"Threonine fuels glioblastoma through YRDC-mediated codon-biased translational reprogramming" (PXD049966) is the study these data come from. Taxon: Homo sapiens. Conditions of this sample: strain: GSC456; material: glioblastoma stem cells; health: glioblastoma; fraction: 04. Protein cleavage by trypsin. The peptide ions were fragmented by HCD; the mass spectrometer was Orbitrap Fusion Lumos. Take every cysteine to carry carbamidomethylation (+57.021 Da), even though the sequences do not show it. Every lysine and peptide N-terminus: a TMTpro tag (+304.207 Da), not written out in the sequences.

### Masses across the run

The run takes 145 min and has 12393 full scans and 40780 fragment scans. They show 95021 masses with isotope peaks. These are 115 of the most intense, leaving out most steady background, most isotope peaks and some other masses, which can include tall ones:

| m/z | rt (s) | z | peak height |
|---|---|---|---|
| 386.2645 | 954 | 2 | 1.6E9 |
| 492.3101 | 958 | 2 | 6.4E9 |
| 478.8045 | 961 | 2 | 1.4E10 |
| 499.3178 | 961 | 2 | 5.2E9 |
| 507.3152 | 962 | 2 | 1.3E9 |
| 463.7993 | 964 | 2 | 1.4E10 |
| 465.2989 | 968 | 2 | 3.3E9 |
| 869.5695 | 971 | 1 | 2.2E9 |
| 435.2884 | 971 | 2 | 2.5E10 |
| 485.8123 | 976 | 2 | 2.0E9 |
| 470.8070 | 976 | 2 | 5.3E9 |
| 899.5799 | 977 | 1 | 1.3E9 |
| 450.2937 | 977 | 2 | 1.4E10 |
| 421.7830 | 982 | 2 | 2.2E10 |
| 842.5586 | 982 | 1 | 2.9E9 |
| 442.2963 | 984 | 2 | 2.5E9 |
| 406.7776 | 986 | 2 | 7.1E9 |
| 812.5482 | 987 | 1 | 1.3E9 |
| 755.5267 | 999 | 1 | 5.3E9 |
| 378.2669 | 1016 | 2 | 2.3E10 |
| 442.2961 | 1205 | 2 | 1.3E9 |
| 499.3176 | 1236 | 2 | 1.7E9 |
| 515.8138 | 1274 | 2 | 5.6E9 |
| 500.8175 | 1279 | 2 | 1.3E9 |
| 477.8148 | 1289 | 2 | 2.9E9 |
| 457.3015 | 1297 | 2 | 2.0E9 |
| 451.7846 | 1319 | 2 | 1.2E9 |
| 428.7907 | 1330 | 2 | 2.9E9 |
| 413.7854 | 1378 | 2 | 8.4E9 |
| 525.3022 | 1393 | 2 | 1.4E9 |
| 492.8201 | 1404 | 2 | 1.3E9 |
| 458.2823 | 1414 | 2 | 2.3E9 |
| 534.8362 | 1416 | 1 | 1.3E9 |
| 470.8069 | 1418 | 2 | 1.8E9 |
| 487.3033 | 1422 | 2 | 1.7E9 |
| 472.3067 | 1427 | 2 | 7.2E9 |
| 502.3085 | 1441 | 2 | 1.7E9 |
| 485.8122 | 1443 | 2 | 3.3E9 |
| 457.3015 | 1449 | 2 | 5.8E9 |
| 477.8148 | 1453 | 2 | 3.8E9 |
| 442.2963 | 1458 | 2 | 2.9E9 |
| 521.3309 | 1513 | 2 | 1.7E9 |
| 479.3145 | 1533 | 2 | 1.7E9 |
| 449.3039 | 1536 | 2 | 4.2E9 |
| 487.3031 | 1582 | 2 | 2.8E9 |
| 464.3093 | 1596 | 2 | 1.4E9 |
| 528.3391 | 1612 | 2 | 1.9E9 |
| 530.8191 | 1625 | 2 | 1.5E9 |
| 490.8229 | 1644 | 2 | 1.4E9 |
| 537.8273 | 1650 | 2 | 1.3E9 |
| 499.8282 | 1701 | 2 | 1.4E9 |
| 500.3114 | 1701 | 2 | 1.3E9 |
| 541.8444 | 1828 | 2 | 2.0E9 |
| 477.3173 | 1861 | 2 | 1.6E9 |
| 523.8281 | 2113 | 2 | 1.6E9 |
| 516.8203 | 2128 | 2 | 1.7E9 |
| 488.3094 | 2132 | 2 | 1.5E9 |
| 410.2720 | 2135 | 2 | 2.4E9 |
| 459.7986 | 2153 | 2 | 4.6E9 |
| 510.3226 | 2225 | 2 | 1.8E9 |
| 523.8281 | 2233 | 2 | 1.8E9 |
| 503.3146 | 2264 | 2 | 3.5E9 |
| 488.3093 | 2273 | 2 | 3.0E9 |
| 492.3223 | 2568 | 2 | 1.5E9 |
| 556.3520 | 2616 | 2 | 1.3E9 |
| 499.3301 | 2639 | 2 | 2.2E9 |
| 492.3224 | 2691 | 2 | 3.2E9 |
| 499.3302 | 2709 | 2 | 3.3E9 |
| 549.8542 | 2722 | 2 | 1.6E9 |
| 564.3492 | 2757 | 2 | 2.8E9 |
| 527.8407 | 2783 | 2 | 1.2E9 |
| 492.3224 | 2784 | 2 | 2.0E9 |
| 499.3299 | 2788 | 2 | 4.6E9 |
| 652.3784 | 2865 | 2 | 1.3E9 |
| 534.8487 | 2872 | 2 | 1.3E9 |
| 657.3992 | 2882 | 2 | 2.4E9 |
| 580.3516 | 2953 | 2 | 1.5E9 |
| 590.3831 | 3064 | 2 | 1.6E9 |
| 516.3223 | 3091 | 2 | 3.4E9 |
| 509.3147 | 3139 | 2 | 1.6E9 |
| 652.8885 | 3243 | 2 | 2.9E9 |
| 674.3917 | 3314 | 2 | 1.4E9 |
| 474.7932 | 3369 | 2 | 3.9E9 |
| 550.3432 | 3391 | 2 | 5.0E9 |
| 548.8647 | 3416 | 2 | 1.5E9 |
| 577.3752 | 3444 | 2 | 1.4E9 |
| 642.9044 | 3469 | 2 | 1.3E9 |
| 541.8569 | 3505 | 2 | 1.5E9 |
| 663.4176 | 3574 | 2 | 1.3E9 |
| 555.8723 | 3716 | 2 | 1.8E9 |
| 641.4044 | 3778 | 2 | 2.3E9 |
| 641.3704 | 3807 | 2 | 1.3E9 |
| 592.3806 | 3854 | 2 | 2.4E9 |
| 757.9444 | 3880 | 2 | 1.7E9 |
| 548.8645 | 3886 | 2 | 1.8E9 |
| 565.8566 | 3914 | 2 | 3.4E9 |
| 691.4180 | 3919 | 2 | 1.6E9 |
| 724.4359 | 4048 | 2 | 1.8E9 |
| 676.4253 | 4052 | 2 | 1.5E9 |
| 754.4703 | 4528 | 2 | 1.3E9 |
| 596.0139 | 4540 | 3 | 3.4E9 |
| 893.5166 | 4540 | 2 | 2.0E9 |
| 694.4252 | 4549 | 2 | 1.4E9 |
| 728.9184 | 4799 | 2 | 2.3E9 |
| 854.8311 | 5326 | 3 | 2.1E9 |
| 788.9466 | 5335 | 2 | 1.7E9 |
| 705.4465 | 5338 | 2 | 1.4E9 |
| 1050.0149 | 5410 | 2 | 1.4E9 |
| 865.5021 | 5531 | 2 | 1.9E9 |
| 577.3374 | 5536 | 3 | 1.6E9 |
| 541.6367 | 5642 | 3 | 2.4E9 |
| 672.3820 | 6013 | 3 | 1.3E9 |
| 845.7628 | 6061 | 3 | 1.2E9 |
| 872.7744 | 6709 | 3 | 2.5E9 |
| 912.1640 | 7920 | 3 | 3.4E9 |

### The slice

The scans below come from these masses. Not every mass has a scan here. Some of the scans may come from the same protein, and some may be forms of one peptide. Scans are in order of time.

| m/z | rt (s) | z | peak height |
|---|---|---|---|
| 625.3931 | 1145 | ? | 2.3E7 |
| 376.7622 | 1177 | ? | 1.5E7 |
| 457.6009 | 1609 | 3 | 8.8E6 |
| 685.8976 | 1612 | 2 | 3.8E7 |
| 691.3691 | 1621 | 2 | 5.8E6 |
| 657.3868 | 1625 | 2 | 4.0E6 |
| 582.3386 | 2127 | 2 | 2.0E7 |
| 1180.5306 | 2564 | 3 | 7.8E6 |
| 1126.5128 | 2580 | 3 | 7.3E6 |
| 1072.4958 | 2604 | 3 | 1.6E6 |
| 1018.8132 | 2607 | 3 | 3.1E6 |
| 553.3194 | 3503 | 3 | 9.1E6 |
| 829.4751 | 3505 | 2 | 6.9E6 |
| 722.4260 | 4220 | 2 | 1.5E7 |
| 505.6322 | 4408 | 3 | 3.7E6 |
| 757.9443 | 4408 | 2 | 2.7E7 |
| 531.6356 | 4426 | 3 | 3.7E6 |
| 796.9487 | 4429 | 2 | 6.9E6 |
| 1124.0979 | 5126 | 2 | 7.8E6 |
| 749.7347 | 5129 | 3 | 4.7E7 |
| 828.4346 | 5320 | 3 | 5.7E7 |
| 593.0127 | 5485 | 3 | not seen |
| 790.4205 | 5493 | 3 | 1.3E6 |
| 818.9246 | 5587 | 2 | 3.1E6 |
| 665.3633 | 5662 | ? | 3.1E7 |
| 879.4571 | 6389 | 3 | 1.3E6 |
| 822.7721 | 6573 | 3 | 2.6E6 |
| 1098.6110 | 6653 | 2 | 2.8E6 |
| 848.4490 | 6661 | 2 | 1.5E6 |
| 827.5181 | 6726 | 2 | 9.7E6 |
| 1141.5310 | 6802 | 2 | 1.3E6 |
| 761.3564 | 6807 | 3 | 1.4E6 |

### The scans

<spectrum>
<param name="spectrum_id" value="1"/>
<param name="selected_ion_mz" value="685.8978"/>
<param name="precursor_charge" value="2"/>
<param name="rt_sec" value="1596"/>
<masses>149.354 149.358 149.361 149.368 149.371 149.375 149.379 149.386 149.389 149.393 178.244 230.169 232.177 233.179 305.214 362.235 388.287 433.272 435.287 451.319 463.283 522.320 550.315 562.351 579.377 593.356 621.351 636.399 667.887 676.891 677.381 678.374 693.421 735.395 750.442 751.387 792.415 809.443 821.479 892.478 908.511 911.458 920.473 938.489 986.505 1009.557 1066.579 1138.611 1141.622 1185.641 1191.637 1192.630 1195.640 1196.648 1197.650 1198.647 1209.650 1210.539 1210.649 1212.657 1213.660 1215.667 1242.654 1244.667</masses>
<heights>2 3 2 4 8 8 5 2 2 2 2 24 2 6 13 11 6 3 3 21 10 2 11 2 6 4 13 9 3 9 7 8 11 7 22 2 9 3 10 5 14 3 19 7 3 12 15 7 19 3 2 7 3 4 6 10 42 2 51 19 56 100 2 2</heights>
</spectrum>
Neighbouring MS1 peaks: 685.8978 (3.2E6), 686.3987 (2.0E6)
ID: GTSAGGGQK
Probability correct: 0.99
Annotation:
305.214 → tag ion
362.235 → b1
435.287 → a2
451.319 → y1
463.283 → b2
522.320 → a3
550.315 → b3
562.351 → y2-NH3
579.377 → y2
593.356 → a4
621.351 → b4
636.399 → y3
676.891 → precursor-H2O++
677.381 → precursor-NH3++
678.374 → b5
693.421 → y4
735.395 → b6
750.442 → y5
792.415 → b7
821.479 → y6
892.478 → a8
908.511 → y7
920.473 → b8
1009.557 → y8

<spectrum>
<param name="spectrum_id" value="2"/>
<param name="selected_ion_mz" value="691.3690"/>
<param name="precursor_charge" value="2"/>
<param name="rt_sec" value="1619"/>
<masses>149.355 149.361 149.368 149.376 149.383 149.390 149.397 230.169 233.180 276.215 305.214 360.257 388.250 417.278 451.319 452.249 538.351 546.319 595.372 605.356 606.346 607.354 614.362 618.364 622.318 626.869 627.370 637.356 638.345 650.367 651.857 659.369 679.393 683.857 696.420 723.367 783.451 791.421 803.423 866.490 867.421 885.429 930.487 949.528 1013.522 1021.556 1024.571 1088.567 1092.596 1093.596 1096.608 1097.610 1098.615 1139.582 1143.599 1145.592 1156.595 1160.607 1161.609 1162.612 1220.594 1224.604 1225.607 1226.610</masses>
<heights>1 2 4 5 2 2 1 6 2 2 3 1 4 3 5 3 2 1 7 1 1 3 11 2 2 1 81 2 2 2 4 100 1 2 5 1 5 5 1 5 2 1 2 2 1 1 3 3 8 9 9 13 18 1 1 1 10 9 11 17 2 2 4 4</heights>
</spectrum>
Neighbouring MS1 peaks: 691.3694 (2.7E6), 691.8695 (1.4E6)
ID: M(ox)M(ox)STGSK
Probability correct: 0.90
Annotation:
305.214 → tag ion
451.319 → y1
452.249 → b1
538.351 → y2
595.372 → y3
622.318 → b3-CH4SO
659.369 → precursor-CH4SO++
679.393 → y4-NH3
696.420 → y4
723.367 → b4-CH4SO
783.451 → y5
866.490 → y6-CH4SO
867.421 → b6-CH4SO
930.487 → y6

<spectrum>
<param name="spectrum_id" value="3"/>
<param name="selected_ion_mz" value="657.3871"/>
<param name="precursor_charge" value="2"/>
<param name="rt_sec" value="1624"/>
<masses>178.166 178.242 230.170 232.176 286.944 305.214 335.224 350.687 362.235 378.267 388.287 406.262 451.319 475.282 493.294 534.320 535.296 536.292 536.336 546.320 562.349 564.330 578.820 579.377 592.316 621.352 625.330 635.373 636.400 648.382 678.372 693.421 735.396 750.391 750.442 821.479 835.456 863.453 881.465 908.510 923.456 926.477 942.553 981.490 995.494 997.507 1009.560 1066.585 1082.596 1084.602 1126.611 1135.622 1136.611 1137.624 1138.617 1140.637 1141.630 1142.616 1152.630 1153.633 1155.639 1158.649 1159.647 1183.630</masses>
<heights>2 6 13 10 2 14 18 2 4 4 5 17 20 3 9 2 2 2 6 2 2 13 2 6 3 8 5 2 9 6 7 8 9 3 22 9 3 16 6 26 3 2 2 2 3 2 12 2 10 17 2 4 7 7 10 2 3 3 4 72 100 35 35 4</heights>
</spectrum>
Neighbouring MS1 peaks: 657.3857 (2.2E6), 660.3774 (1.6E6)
Against scan 1, this peptide measures about 57.02 Da lighter. Recurring here: scan 1's y1, y2, y3, y4, y5, y6 and y7. Shifted by that mass: that scan's b2 to 406.262 (b1 here), b3 to 493.294 (b2 here), b4 to 564.330 (b3 here), b5 to 621.352 (b4 here), b6 to 678.372 (b5 here).
ID: TSAGGGQK
Probability correct: 0.99
Annotation:
305.214 → tag ion
378.267 → a1
406.262 → b1
451.319 → y1
475.282 → b2-H2O
493.294 → b2
536.336 → a3
546.320 → b3-H2O
562.349 → y2-NH3
564.330 → b3
579.377 → y2
621.352 → b4
636.400 → y3
648.382 → precursor-H2O++
678.372 → b5
693.421 → y4
735.396 → b6
750.442 → y5
821.479 → y6
835.456 → a7
863.453 → b7
908.510 → y7

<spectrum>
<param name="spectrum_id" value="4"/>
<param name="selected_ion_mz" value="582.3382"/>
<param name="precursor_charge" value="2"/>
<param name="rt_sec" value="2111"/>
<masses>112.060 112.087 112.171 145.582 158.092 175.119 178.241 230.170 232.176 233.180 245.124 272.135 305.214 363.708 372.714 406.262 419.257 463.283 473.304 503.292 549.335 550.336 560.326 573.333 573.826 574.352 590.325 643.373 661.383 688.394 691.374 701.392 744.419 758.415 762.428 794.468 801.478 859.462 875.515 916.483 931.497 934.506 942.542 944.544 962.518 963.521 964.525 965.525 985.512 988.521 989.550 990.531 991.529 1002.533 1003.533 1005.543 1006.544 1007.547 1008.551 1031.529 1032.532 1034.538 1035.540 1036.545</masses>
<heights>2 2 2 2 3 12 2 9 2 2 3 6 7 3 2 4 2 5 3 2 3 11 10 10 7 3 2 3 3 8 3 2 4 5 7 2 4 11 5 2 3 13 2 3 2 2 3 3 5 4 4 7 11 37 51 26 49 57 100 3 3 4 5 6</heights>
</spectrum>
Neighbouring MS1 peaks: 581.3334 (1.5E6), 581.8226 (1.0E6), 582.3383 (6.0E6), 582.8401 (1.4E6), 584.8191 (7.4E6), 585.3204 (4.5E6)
ID: TGPQLTSR
Probability correct: 0.90
Annotation:
112.087 → immonium R-NH3
158.092 → y1-NH3
175.119 → y1
245.124 → y2-NH3
305.214 → tag ion
406.262 → b1
463.283 → b2
573.333 → precursor-H2O++
573.826 → precursor-NH3++
688.394 → b4
701.392 → y6
758.415 → y7
801.478 → b5
989.550 → b7
Likely interfering peptide: PATSTLNR/2 at m/z 582.34, with b2 473.304, y4 503.292, b3 574.352, y5 590.325, b4 661.383, y6 691.374, b5 762.428, b6 875.515

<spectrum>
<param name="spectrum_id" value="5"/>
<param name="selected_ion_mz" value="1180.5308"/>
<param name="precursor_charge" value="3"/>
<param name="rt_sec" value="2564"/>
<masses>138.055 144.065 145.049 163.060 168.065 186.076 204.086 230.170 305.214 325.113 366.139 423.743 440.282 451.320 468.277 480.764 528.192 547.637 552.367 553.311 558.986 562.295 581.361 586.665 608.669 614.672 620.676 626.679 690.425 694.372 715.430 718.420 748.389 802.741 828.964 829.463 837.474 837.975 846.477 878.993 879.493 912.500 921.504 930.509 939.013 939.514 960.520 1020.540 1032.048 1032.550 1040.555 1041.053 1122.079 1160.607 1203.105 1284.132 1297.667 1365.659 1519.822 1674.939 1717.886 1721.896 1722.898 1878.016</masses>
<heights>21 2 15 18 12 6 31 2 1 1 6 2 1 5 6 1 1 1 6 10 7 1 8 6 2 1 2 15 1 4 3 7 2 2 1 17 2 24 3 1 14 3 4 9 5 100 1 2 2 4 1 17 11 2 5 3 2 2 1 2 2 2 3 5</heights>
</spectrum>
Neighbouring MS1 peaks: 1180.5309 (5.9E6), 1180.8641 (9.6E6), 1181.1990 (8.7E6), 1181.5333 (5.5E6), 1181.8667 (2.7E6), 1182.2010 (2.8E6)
ID: YIHQN(HexNAc2Hex9)YTK
Probability correct: 0.90
Annotation:
138.055 → HexNAc fragment
144.065 → HexNAc fragment
168.065 → HexNAc-2H2O
186.076 → HexNAc-H2O
204.086 → HexNAc
305.214 → tag ion
366.139 → HexHexNAc
423.743 → b4++
440.282 → a1
451.320 → y1
468.277 → b1
480.764 → b5++
528.192 → Hex2HexNAc
552.367 → y2
558.986 → Y0+++
562.295 → b6++
581.361 → b2
626.679 → Y1+++
690.425 → a3
694.372 → Y2+++
715.430 → y3
718.420 → b3
748.389 → Y3+++
837.975 → Y0++
846.477 → b4
939.514 → y5-H2O
960.520 → b5
1041.053 → Y2++
1122.079 → Y3++
1203.105 → Y4++
1284.132 → Y5++
1674.939 → Y0
1878.016 → Y1

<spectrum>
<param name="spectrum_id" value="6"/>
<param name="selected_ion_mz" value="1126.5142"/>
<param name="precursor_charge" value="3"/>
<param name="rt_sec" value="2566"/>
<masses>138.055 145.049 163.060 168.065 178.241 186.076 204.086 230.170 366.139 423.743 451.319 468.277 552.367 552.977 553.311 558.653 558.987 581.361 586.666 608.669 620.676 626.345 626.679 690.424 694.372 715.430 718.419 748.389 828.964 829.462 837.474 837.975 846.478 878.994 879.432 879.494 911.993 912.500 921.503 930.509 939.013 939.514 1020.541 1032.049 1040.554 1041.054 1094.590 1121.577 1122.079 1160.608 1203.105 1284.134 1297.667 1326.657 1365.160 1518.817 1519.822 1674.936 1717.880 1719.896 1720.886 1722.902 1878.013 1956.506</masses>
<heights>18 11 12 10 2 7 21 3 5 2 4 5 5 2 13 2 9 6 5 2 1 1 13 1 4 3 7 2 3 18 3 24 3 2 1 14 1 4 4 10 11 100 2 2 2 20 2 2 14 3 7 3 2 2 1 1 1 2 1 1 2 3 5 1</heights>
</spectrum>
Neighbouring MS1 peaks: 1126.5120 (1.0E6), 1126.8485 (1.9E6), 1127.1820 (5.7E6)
ID: YIHQN(HexNAc2Hex8)YTK
Probability correct: 0.90
Annotation:
138.055 → HexNAc fragment
168.065 → HexNAc-2H2O
186.076 → HexNAc-H2O
204.086 → HexNAc
366.139 → HexHexNAc
423.743 → b4++
451.319 → y1
468.277 → b1
552.367 → y2
558.987 → Y0+++
581.361 → b2
626.679 → Y1+++
690.424 → a3
694.372 → Y2+++
715.430 → y3
718.419 → b3
748.389 → Y3+++
837.975 → Y0++
846.478 → b4
939.514 → y5-H2O
1041.054 → Y2++
1094.590 → y6
1122.079 → Y3++
1203.105 → Y4++
1284.134 → Y5++
1674.936 → Y0
1878.013 → Y1

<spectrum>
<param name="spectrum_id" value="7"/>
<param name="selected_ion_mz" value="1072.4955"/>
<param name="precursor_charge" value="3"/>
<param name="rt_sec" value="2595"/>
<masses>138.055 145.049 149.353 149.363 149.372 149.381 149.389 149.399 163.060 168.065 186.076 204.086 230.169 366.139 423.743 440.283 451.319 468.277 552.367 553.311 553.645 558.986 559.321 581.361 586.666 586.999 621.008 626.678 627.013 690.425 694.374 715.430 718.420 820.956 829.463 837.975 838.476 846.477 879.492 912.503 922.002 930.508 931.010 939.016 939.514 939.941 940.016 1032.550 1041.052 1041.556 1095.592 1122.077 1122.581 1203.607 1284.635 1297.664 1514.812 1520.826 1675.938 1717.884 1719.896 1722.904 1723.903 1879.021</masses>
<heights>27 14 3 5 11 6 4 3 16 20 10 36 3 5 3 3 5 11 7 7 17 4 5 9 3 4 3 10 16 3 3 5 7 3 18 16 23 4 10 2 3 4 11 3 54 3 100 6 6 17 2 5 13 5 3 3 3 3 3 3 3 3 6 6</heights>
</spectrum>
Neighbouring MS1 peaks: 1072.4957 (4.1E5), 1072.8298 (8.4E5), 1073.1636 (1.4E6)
ID: YIHQN(HexNAc2Hex7)YTK
Probability correct: 0.90
Annotation:
138.055 → HexNAc fragment
168.065 → HexNAc-2H2O
186.076 → HexNAc-H2O
204.086 → HexNAc
366.139 → HexHexNAc
423.743 → b4++
440.283 → a1
451.319 → y1
468.277 → b1
552.367 → y2
558.986 → Y0+++
559.321 → Y0+++ M+1
581.361 → b2
626.678 → Y1+++
627.013 → Y1+++ M+1
690.425 → a3
694.374 → Y2+++
715.430 → y3
718.420 → b3
837.975 → Y0++
838.476 → Y0++ M+1
846.477 → b4
939.514 → y5-H2O
1041.052 → Y2++
1122.077 → Y3++
1122.581 → Y3++ M+1

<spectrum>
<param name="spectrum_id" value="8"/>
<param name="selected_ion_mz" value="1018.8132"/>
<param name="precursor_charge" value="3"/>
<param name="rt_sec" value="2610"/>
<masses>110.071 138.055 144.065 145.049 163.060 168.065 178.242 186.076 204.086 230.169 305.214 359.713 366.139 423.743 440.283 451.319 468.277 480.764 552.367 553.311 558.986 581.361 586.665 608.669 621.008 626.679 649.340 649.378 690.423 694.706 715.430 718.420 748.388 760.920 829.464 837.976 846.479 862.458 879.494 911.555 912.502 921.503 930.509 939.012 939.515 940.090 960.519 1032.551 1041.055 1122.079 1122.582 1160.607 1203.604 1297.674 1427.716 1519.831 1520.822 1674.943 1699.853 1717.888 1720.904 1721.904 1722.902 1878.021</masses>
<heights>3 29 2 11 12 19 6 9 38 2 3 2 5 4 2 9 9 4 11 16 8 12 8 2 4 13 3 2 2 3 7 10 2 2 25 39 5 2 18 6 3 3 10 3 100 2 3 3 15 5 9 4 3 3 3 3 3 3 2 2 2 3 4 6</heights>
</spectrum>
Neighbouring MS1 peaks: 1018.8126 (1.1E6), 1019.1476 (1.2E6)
ID: YIHQN(HexNAc2Hex6)YTK isolated at M+1
Probability correct: 0.90
Annotation:
110.071 → immonium H
138.055 → HexNAc fragment
144.065 → HexNAc fragment
168.065 → HexNAc-2H2O
186.076 → HexNAc-H2O
204.086 → HexNAc
305.214 → tag ion
359.713 → b3++
366.139 → HexHexNAc
423.743 → b4++
440.283 → a1
451.319 → y1
468.277 → b1
480.764 → b5++
552.367 → y2
558.986 → Y0+++
581.361 → b2
626.679 → Y1+++
690.423 → a3
715.430 → y3
718.420 → b3
748.388 → Y3+++
837.976 → Y0++
846.479 → b4
939.515 → y5-H2O
960.519 → b5
1041.055 → Y2++
1122.079 → Y3++
1122.582 → Y3++ M+1
1674.943 → Y0
1878.021 → Y1

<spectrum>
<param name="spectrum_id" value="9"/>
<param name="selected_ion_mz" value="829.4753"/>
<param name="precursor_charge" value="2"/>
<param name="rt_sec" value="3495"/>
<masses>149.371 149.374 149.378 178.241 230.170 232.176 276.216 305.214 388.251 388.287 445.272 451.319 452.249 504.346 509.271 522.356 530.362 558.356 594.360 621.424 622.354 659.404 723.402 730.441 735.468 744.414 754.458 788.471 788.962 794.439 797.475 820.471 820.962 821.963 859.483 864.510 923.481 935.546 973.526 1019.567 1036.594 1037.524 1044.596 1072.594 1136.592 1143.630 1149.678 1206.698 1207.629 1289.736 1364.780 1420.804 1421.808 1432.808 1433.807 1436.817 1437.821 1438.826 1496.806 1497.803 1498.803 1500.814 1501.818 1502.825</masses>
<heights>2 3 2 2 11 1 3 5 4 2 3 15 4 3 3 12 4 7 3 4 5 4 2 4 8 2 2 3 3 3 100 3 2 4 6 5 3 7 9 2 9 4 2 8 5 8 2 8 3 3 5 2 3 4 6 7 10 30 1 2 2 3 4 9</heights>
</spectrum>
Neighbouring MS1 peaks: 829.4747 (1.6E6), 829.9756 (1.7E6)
ID: M(ox)GITAENVAK
Probability correct: 0.99
Annotation:
305.214 → tag ion
445.272 → b2-CH4SO
451.319 → y1
452.249 → b1
504.346 → y2-H2O
509.271 → b2
522.356 → y2
558.356 → b3-CH4SO
594.360 → a3
621.424 → y3
622.354 → b3
659.404 → b4-CH4SO
723.402 → b4
730.441 → b5-CH4SO
735.468 → y4
794.439 → b5
797.475 → precursor-CH4SO++
820.471 → precursor-H2O++
820.962 → precursor-NH3++
859.483 → b6-CH4SO
864.510 → y5
923.481 → b6
935.546 → y6
973.526 → b7-CH4SO
1019.567 → y7-NH3
1036.594 → y7
1037.524 → b7
1072.594 → b8-CH4SO
1136.592 → b8
1143.630 → b9-CH4SO
1149.678 → y8
1206.698 → y9
1207.629 → b9

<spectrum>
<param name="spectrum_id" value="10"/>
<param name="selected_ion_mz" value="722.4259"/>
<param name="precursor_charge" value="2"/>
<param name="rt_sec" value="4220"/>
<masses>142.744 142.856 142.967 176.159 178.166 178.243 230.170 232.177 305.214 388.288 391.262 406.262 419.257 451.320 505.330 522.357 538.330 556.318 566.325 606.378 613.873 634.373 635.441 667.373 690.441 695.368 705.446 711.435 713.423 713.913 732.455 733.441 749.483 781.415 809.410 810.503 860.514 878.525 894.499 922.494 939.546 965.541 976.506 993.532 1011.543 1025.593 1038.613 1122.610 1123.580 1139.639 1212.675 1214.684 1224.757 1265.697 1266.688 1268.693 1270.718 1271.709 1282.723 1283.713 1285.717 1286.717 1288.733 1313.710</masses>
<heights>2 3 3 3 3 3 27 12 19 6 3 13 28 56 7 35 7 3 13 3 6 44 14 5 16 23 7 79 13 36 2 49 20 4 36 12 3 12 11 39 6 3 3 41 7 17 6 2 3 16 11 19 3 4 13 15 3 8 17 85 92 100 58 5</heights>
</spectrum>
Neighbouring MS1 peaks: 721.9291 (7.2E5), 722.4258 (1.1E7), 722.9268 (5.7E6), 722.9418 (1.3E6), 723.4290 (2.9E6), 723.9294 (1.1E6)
ID: NFENLAK
Probability correct: 0.99
Annotation:
305.214 → tag ion
391.262 → a1
419.257 → b1
451.320 → y1
505.330 → y2-NH3
522.357 → y2
538.330 → a2
566.325 → b2
635.441 → y3
667.373 → a3
695.368 → b3
713.423 → precursor-H2O++
713.913 → precursor-NH3++
732.455 → y4-NH3
749.483 → y4
781.415 → a4
809.410 → b4
860.514 → y5-H2O
878.525 → y5
894.499 → a5
922.494 → b5
965.541 → a6
976.506 → b6-NH3
993.532 → b6
1025.593 → y6

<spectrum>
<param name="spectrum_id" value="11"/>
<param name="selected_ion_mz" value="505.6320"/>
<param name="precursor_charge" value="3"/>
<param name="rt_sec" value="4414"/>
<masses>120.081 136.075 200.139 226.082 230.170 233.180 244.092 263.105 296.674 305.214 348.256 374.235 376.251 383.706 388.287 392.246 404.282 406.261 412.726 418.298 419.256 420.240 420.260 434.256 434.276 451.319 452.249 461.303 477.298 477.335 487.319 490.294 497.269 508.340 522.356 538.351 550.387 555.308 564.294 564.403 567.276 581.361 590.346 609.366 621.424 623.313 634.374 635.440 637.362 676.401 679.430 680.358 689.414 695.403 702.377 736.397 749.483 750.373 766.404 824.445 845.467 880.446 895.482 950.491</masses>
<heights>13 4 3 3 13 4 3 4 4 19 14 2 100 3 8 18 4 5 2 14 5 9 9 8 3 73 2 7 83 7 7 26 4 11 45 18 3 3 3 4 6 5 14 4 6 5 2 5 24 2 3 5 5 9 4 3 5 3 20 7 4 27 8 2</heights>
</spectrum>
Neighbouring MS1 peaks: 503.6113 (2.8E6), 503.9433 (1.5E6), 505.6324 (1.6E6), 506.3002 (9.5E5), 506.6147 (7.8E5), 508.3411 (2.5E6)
Relative to scan 10, the neutral mass is about 71.04 Da heavier. The peaks in common include that scan's y1, y2, y3 and y4. Shifted by that mass: that scan's b1 to 490.294 (b2 here), b2 to 637.362 (b3 here), b3 to 766.404 (b4 here), b4 to 880.446 (b5 here).
ID: ANFENLAK
Probability correct: 0.99
Annotation:
120.081 → immonium F
226.082 → int EN-H2O
244.092 → int EN
305.214 → tag ion
348.256 → a1
376.251 → b1
451.319 → y1
490.294 → b2
522.356 → y2
609.366 → a3
635.440 → y3
637.362 → b3
749.483 → y4
766.404 → b4
880.446 → b5

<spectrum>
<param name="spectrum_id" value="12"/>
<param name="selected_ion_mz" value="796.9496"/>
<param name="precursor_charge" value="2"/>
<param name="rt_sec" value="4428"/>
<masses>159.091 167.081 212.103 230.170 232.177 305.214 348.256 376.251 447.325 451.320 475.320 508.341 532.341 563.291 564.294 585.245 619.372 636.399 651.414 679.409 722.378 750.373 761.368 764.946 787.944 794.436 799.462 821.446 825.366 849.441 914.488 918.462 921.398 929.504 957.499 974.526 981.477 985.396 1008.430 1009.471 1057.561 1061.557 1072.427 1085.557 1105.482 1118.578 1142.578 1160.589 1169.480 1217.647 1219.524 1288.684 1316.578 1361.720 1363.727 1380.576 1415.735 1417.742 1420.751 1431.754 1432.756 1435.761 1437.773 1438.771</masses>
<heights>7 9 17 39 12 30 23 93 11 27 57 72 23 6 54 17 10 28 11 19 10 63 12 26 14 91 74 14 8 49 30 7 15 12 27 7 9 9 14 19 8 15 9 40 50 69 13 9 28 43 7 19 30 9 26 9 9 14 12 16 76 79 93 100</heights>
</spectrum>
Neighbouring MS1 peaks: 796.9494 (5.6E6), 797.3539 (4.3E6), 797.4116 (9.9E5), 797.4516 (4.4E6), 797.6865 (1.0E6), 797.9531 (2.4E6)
ID: AVGFDYQGK
Probability correct: 0.99
Annotation:
305.214 → tag ion
348.256 → a1
376.251 → b1
447.325 → a2
451.320 → y1
475.320 → b2
508.341 → y2
532.341 → b3
619.372 → y3-NH3
636.399 → y3
651.414 → a4
679.409 → b4
787.944 → precursor-H2O++
794.436 → b5
799.462 → y4
914.488 → y5
929.504 → a6
957.499 → b6
1057.561 → a7
1061.557 → y6
1085.557 → b7
1118.578 → y7
1142.578 → b8
1217.647 → y8

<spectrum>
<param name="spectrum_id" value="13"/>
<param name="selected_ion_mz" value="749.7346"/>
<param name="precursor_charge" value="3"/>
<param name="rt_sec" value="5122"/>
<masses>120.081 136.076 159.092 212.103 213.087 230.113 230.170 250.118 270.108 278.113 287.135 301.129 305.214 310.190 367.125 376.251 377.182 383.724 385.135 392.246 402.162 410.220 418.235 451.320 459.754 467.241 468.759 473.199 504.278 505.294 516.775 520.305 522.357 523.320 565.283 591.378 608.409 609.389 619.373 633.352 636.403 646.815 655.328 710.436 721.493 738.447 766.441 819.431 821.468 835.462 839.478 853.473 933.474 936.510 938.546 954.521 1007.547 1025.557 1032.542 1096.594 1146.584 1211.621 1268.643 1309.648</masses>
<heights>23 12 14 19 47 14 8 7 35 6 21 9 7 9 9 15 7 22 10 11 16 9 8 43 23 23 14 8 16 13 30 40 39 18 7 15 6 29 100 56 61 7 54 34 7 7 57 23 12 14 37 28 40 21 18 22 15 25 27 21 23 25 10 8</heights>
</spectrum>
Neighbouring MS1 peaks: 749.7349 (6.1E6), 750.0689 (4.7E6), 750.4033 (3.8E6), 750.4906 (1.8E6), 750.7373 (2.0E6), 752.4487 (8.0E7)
ID: AEQWNVNYVETSAK
Probability correct: 0.99
Annotation:
136.076 → immonium Y
159.092 → immonium W
305.214 → tag ion
376.251 → b1
377.182 → int VNY
451.320 → y1
505.294 → b2
522.357 → y2
591.378 → y3-H2O
609.389 → y3
633.352 → b3
710.436 → y4
819.431 → b4
821.468 → y5-H2O
839.478 → y5
933.474 → b5
938.546 → y6
1032.542 → b6
1146.584 → b7
1309.648 → b8

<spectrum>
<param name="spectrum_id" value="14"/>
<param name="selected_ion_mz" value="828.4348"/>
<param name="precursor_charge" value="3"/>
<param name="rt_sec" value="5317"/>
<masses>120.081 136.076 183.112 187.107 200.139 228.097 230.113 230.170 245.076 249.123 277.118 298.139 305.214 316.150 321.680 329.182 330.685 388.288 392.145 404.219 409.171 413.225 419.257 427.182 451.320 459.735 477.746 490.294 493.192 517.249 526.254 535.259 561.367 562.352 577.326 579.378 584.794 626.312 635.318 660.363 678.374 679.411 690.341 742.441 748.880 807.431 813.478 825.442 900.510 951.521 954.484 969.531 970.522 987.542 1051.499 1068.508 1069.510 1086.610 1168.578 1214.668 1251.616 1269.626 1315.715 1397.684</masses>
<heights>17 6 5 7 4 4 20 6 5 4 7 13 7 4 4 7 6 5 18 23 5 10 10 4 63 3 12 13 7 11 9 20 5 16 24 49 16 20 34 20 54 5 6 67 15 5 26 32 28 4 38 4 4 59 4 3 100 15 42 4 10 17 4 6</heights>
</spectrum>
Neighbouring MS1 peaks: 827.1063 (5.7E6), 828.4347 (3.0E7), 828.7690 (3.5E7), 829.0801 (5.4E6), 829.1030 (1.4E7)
ID: NASTFEDVTQVSSAYQK
Probability correct: 0.99
Annotation:
120.081 → immonium F
136.076 → immonium Y
187.107 → int VS
230.113 → int TQ
245.076 → int ED
249.123 → int TF
277.118 → int FE
298.139 → int DVT-H2O
305.214 → tag ion
316.150 → int DVT
329.182 → int VTQ
392.145 → int FED
409.171 → int SSAY
419.257 → b1
451.320 → y1
490.294 → b2
493.192 → int TFED
561.367 → y2-H2O
562.352 → y2-NH3
577.326 → b3
579.378 → y2
660.363 → b4-H2O
678.374 → b4
742.441 → y3
807.431 → b5-H2O
813.478 → y4
825.442 → b5
900.510 → y5
954.484 → b6
969.531 → y6-H2O
970.522 → y6-NH3
987.542 → y6
1051.499 → b7-H2O
1069.510 → b7
1086.610 → y7
1168.578 → b8
1214.668 → y8
1251.616 → b9-H2O
1269.626 → b9
1315.715 → y9
1397.684 → b10

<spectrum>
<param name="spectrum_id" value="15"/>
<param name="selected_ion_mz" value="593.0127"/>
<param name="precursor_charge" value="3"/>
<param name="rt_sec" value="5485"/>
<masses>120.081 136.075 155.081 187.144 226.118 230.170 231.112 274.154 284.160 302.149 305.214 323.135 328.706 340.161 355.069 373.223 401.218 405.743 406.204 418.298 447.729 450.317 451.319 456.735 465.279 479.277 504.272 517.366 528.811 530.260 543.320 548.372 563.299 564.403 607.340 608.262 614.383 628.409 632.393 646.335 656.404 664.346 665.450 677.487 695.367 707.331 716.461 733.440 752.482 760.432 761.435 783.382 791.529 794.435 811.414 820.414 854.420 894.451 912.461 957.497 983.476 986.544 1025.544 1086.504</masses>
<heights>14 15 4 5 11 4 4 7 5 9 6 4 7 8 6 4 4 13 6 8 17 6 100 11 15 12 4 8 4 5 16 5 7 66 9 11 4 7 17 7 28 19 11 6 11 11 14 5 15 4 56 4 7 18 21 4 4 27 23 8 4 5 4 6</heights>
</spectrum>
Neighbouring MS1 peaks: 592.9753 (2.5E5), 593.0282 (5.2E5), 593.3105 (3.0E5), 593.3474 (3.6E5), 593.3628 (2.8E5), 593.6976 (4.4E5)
ID: EETFTLSTIK
Probability correct: 0.99
Annotation:
120.081 → immonium F
305.214 → tag ion
451.319 → y1
563.299 → b2
564.403 → y2
646.335 → b3-H2O
664.346 → b3
665.450 → y3
752.482 → y4
811.414 → b4
894.451 → b5-H2O
912.461 → b5
1025.544 → b6

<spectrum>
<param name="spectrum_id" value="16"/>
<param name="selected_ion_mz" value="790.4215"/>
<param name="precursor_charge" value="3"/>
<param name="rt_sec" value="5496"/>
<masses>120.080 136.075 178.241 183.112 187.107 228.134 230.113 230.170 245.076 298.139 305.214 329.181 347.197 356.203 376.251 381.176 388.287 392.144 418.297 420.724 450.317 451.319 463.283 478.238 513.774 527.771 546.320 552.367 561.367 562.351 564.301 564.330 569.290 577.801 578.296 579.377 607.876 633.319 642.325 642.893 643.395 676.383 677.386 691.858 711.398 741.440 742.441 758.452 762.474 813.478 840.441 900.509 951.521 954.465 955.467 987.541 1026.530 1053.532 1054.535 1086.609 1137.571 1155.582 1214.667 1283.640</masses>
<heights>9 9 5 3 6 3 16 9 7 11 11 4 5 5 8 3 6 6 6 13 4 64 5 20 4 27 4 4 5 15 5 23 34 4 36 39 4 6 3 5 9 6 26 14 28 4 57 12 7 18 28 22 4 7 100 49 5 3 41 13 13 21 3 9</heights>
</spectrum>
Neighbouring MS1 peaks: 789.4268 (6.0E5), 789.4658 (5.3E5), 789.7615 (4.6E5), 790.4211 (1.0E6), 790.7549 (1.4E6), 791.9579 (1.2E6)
Relative to scan 14, the neutral mass is about 114.04 Da lighter. Recurring here: that scan's y1, y2, y3, y4, y5, y6, y7 and y8. Moved by the same mass: scan 14's b2 to 376.251 (b1 here), b3 to 463.283 (b2 here), b4 to 564.330 (b3 here), b5 to 711.398 (b4 here), b6 to 840.441 (b5 here).
ID: ASTFEDVTQVSSAYQK
Probability correct: 0.99
Annotation:
120.080 → immonium F
136.075 → immonium Y
187.107 → int VS
228.134 → int QV
230.113 → int TQ
245.076 → int ED
305.214 → tag ion
329.181 → int VTQ
376.251 → b1
392.144 → int FED
451.319 → y1
463.283 → b2
546.320 → b3-H2O
561.367 → y2-H2O
562.351 → y2-NH3
564.330 → b3
579.377 → y2
711.398 → b4
742.441 → y3
813.478 → y4
840.441 → b5
900.509 → y5
955.467 → b6
987.541 → y6
1054.535 → b7
1086.609 → y7
1137.571 → b8-H2O
1155.582 → b8
1214.667 → y8
1283.640 → b9

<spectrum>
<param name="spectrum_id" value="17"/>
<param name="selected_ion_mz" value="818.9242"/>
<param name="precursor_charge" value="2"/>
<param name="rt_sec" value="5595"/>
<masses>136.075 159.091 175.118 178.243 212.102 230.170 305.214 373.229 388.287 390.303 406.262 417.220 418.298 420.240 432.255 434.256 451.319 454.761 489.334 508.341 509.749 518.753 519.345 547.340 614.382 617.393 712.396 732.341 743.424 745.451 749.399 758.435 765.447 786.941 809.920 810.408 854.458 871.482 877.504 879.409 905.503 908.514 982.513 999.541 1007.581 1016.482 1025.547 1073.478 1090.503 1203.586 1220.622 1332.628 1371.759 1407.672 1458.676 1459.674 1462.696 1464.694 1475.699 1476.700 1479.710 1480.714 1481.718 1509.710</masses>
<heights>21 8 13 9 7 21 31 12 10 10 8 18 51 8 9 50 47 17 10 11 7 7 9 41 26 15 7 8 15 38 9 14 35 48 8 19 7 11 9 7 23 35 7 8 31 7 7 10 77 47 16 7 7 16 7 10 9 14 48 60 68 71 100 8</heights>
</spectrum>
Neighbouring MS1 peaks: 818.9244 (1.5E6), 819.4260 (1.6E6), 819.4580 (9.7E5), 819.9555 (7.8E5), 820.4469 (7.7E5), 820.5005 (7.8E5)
ID: ELPNFWEQNR
Probability correct: 0.99
Annotation:
159.091 → immonium W
175.118 → y1
305.214 → tag ion
406.262 → a1
417.220 → y3
434.256 → b1
519.345 → a2
547.340 → b2
732.341 → y5
758.435 → b4
809.920 → precursor-H2O++
810.408 → precursor-NH3++
877.504 → a5
879.409 → y6
905.503 → b5
1073.478 → y8-NH3
1090.503 → y8
1203.586 → y9
1220.622 → b7

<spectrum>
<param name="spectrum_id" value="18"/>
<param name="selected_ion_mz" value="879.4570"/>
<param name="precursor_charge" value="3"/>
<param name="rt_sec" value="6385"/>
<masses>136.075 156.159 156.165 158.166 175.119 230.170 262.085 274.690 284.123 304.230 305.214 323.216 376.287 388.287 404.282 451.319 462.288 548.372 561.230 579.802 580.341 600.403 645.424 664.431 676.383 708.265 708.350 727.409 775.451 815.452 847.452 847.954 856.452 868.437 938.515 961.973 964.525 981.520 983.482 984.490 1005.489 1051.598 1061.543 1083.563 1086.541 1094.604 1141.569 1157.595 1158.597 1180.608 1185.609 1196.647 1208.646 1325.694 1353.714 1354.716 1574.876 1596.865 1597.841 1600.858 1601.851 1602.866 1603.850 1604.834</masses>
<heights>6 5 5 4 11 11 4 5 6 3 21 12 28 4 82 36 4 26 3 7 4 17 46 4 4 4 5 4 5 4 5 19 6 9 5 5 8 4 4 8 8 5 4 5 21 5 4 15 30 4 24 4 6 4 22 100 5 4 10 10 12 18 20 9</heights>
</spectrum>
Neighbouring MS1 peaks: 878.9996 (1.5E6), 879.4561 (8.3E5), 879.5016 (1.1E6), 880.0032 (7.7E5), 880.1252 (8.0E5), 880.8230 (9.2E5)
ID: FQFETEVPDAYNM(ox)VPPK
Probability correct: 0.99
Annotation:
136.075 → immonium Y
274.690 → y2++
284.123 → int PDA
305.214 → tag ion
323.216 → y3++
451.319 → y1
548.372 → y2
561.230 → int PDAYN
580.341 → b2
645.424 → y3
708.265 → int PDAYNM(ox)
727.409 → b3
856.452 → b4
1086.541 → b6
1185.609 → b7

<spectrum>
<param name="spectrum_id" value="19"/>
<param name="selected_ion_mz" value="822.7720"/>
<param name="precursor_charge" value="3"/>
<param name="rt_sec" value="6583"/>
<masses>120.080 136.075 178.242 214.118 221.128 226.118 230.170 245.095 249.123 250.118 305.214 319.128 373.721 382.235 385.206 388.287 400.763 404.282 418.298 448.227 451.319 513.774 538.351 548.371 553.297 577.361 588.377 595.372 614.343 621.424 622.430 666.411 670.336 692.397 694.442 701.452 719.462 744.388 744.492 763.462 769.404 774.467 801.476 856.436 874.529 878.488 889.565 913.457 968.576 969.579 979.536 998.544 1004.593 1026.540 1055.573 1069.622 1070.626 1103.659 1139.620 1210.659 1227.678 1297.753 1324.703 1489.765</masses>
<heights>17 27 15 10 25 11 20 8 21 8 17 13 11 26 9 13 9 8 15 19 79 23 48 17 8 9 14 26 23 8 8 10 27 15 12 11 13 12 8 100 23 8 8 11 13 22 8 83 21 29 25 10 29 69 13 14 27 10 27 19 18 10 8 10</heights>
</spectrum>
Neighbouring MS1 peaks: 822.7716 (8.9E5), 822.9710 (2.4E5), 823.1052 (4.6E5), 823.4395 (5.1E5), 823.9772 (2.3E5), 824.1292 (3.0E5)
ID: YSDVSGLLANYTDPQSK
Probability correct: 0.99
Annotation:
136.075 → immonium Y
226.118 → int PQ
305.214 → tag ion
373.721 → y4-NH3++
382.235 → y4++
451.319 → y1
538.351 → y2
666.411 → y3
670.336 → b3
763.462 → y4
769.404 → b4
856.436 → b5
878.488 → y5
913.457 → b6
979.536 → y6
998.544 → a7
1026.540 → b7
1139.620 → b8
1210.659 → b9
1324.703 → b10

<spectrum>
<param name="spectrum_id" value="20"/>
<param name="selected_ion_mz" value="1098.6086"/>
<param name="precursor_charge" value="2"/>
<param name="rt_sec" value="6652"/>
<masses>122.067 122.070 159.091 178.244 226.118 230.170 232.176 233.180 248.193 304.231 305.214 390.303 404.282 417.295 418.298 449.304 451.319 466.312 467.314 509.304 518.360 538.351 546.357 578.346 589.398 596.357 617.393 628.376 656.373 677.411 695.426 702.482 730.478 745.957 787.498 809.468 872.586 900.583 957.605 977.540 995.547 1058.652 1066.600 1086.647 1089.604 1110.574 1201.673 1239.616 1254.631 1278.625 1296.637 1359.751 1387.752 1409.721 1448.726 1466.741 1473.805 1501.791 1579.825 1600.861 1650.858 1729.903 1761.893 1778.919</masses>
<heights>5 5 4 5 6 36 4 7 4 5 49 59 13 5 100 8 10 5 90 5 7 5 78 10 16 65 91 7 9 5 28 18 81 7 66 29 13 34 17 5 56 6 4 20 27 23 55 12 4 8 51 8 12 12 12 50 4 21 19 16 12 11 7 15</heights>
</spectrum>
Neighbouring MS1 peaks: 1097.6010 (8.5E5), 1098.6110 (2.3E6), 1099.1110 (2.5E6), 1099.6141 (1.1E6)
ID: no peptide assigned

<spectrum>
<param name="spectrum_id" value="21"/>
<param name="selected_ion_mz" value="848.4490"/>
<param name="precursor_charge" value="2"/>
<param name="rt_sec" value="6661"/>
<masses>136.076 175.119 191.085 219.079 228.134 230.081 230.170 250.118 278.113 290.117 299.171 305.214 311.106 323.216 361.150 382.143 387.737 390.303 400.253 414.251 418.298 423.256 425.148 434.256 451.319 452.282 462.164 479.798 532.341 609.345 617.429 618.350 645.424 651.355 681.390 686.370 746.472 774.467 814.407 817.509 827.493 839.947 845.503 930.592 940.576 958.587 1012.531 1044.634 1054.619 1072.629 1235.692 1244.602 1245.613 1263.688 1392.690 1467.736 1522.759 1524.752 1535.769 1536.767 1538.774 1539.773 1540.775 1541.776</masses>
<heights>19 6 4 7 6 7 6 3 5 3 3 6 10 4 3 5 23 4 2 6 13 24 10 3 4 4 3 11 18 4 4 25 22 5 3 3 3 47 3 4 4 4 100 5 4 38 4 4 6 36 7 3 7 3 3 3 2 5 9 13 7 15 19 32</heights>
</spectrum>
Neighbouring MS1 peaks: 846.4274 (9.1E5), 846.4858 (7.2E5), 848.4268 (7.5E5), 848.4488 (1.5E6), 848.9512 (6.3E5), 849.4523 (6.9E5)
ID: FSTIEEFSYIR
Probability correct: 0.90
Annotation:
136.076 → immonium Y
175.119 → y1
305.214 → tag ion
452.282 → b1
814.407 → y6
1244.602 → y10
1245.613 → b8

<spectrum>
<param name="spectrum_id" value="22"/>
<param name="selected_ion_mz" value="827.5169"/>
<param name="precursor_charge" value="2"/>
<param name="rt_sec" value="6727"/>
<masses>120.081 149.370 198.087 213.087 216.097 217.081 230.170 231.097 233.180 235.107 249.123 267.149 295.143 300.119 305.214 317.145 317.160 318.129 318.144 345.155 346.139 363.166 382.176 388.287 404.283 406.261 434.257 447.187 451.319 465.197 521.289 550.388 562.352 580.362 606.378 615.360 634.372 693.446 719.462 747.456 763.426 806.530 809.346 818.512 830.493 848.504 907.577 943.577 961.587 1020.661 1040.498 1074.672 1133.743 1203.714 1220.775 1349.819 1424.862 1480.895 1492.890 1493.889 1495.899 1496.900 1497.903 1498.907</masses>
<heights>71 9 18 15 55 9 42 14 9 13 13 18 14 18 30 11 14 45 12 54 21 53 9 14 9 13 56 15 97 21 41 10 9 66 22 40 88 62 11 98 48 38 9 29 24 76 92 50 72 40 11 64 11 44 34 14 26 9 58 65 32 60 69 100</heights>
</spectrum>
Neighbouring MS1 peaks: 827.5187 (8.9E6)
ID: ESLITLIEK
Probability correct: 0.99
Annotation:
305.214 → tag ion
406.261 → a1
434.257 → b1
451.319 → y1
521.289 → b2
562.352 → y2-H2O
580.362 → y2
606.378 → a3
634.372 → b3
693.446 → y3
719.462 → a4
747.456 → b4
806.530 → y4
818.512 → precursor-H2O++
830.493 → b5-H2O
848.504 → b5
907.577 → y5
943.577 → b6-H2O
961.587 → b6
1020.661 → y6
1074.672 → b7
1133.743 → y7
1203.714 → b8
1220.775 → y8

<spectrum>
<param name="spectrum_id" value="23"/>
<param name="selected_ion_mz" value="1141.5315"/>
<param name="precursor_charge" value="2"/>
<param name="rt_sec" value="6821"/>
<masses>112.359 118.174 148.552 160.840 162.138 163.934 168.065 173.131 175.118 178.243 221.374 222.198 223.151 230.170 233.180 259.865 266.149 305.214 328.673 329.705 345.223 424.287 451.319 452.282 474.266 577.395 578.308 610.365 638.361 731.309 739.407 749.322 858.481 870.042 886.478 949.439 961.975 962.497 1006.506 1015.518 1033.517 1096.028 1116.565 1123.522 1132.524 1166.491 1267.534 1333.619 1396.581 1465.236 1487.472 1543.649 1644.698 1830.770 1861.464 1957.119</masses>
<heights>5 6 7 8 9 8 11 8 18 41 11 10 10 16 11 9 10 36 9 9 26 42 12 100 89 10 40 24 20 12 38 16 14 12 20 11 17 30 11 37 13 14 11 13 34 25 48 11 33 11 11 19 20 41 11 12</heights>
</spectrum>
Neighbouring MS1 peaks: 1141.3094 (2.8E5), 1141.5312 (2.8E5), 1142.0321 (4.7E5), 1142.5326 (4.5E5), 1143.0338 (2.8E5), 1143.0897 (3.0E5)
ID: FWTFETGCTVCDEGLR
Probability correct: 0.99
Annotation:
175.118 → y1
305.214 → tag ion
345.223 → y3
424.287 → a1
452.282 → b1
474.266 → y4
610.365 → a2
638.361 → b2
731.309 → y6-H2O
739.407 → b3
749.322 → y6
858.481 → a4
886.478 → b4
949.439 → y8
1015.518 → b5
1116.565 → b6
1132.524 → precursor-H2O++
1166.491 → y10
1267.534 → y11
1333.619 → b8
1396.581 → y12
1543.649 → y13
1644.698 → y14
1830.770 → y15

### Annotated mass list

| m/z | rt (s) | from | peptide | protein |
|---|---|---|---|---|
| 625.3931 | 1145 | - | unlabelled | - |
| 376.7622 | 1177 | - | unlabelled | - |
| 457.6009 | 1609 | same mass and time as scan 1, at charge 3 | GTSAGGGQK | PLOD1 |
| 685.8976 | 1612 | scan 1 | GTSAGGGQK | PLOD1 |
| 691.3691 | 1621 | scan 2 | M(ox)M(ox)STGSK | CPD |
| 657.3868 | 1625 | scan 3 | TSAGGGQK | PLOD1 |
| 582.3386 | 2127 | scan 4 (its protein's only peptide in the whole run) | TGPQLTSR | DENND6A (rests on one peptide) |
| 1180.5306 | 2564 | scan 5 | YIHQN(HexNAc2Hex9)YTK | PLOD1 |
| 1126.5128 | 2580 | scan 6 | YIHQN(HexNAc2Hex8)YTK | PLOD1 |
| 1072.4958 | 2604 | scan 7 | YIHQN(HexNAc2Hex7)YTK | PLOD1 |
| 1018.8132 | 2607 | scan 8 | YIHQN(HexNAc2Hex6)YTK isolated at M+1 | PLOD1 |
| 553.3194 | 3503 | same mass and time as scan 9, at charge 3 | M(ox)GITAENVAK | ACAT2 |
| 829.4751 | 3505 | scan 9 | M(ox)GITAENVAK | ACAT2 |
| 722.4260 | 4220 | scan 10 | NFENLAK | CTTN |
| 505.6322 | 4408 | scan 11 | ANFENLAK | CTTN |
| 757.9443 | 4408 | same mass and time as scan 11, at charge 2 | ANFENLAK | CTTN |
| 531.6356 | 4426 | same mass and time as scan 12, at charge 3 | AVGFDYQGK | CTTN |
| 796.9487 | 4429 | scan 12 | AVGFDYQGK | CTTN |
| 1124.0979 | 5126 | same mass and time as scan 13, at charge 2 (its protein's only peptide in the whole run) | AEQWNVNYVETSAK | RALA (rests on one peptide) |
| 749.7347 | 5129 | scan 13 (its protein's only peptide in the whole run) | AEQWNVNYVETSAK | RALA (rests on one peptide) |
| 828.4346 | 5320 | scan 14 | NASTFEDVTQVSSAYQK | CTTN |
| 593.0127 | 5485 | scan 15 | EETFTLSTIK | COPG1 |
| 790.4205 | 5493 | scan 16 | ASTFEDVTQVSSAYQK | CTTN |
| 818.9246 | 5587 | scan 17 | ELPNFWEQNR | CPD |
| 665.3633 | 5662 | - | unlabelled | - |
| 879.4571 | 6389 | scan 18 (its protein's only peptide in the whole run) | FQFETEVPDAYNM(ox)VPPK | UBE2F (rests on one peptide) |
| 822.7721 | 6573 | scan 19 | YSDVSGLLANYTDPQSK | INO80C |
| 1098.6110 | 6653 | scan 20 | unlabelled | - |
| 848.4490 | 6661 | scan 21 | FSTIEEFSYIR | INO80C |
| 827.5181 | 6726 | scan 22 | ESLITLIEK | CPD |
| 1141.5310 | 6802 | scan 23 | FWTFETGCTVCDEGLR | PLOD1 |
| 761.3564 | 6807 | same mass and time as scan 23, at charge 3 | FWTFETGCTVCDEGLR | PLOD1 |

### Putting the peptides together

- Scans 1, 3, 5, 6, 7, 8 and 23: 4 peptides of Procollagen-lysine,2-oxoglutarate 5-dioxygenase 1 (PLOD1, Q02809). These scans cover residues 69-77, 260-275 and 534-541 of its 727 residues.
- Scans 2, 17 and 22: 3 peptides of Carboxypeptidase D (CPD, O75976). These scans cover residues 371-379, 773-782 and 1350-1356 of its 1380 residues.
- Scans 10, 11, 12, 14 and 16: 5 peptides of Src substrate cortactin (CTTN, Q14247). These scans cover residues 173-181, 320-336 and 352-359 of its 550 residues.
- Scans 19 and 21: 2 peptides of INO80 complex subunit C (INO80C, Q6PI98). These scans cover residues 142-158 and 161-171 of its 192 residues.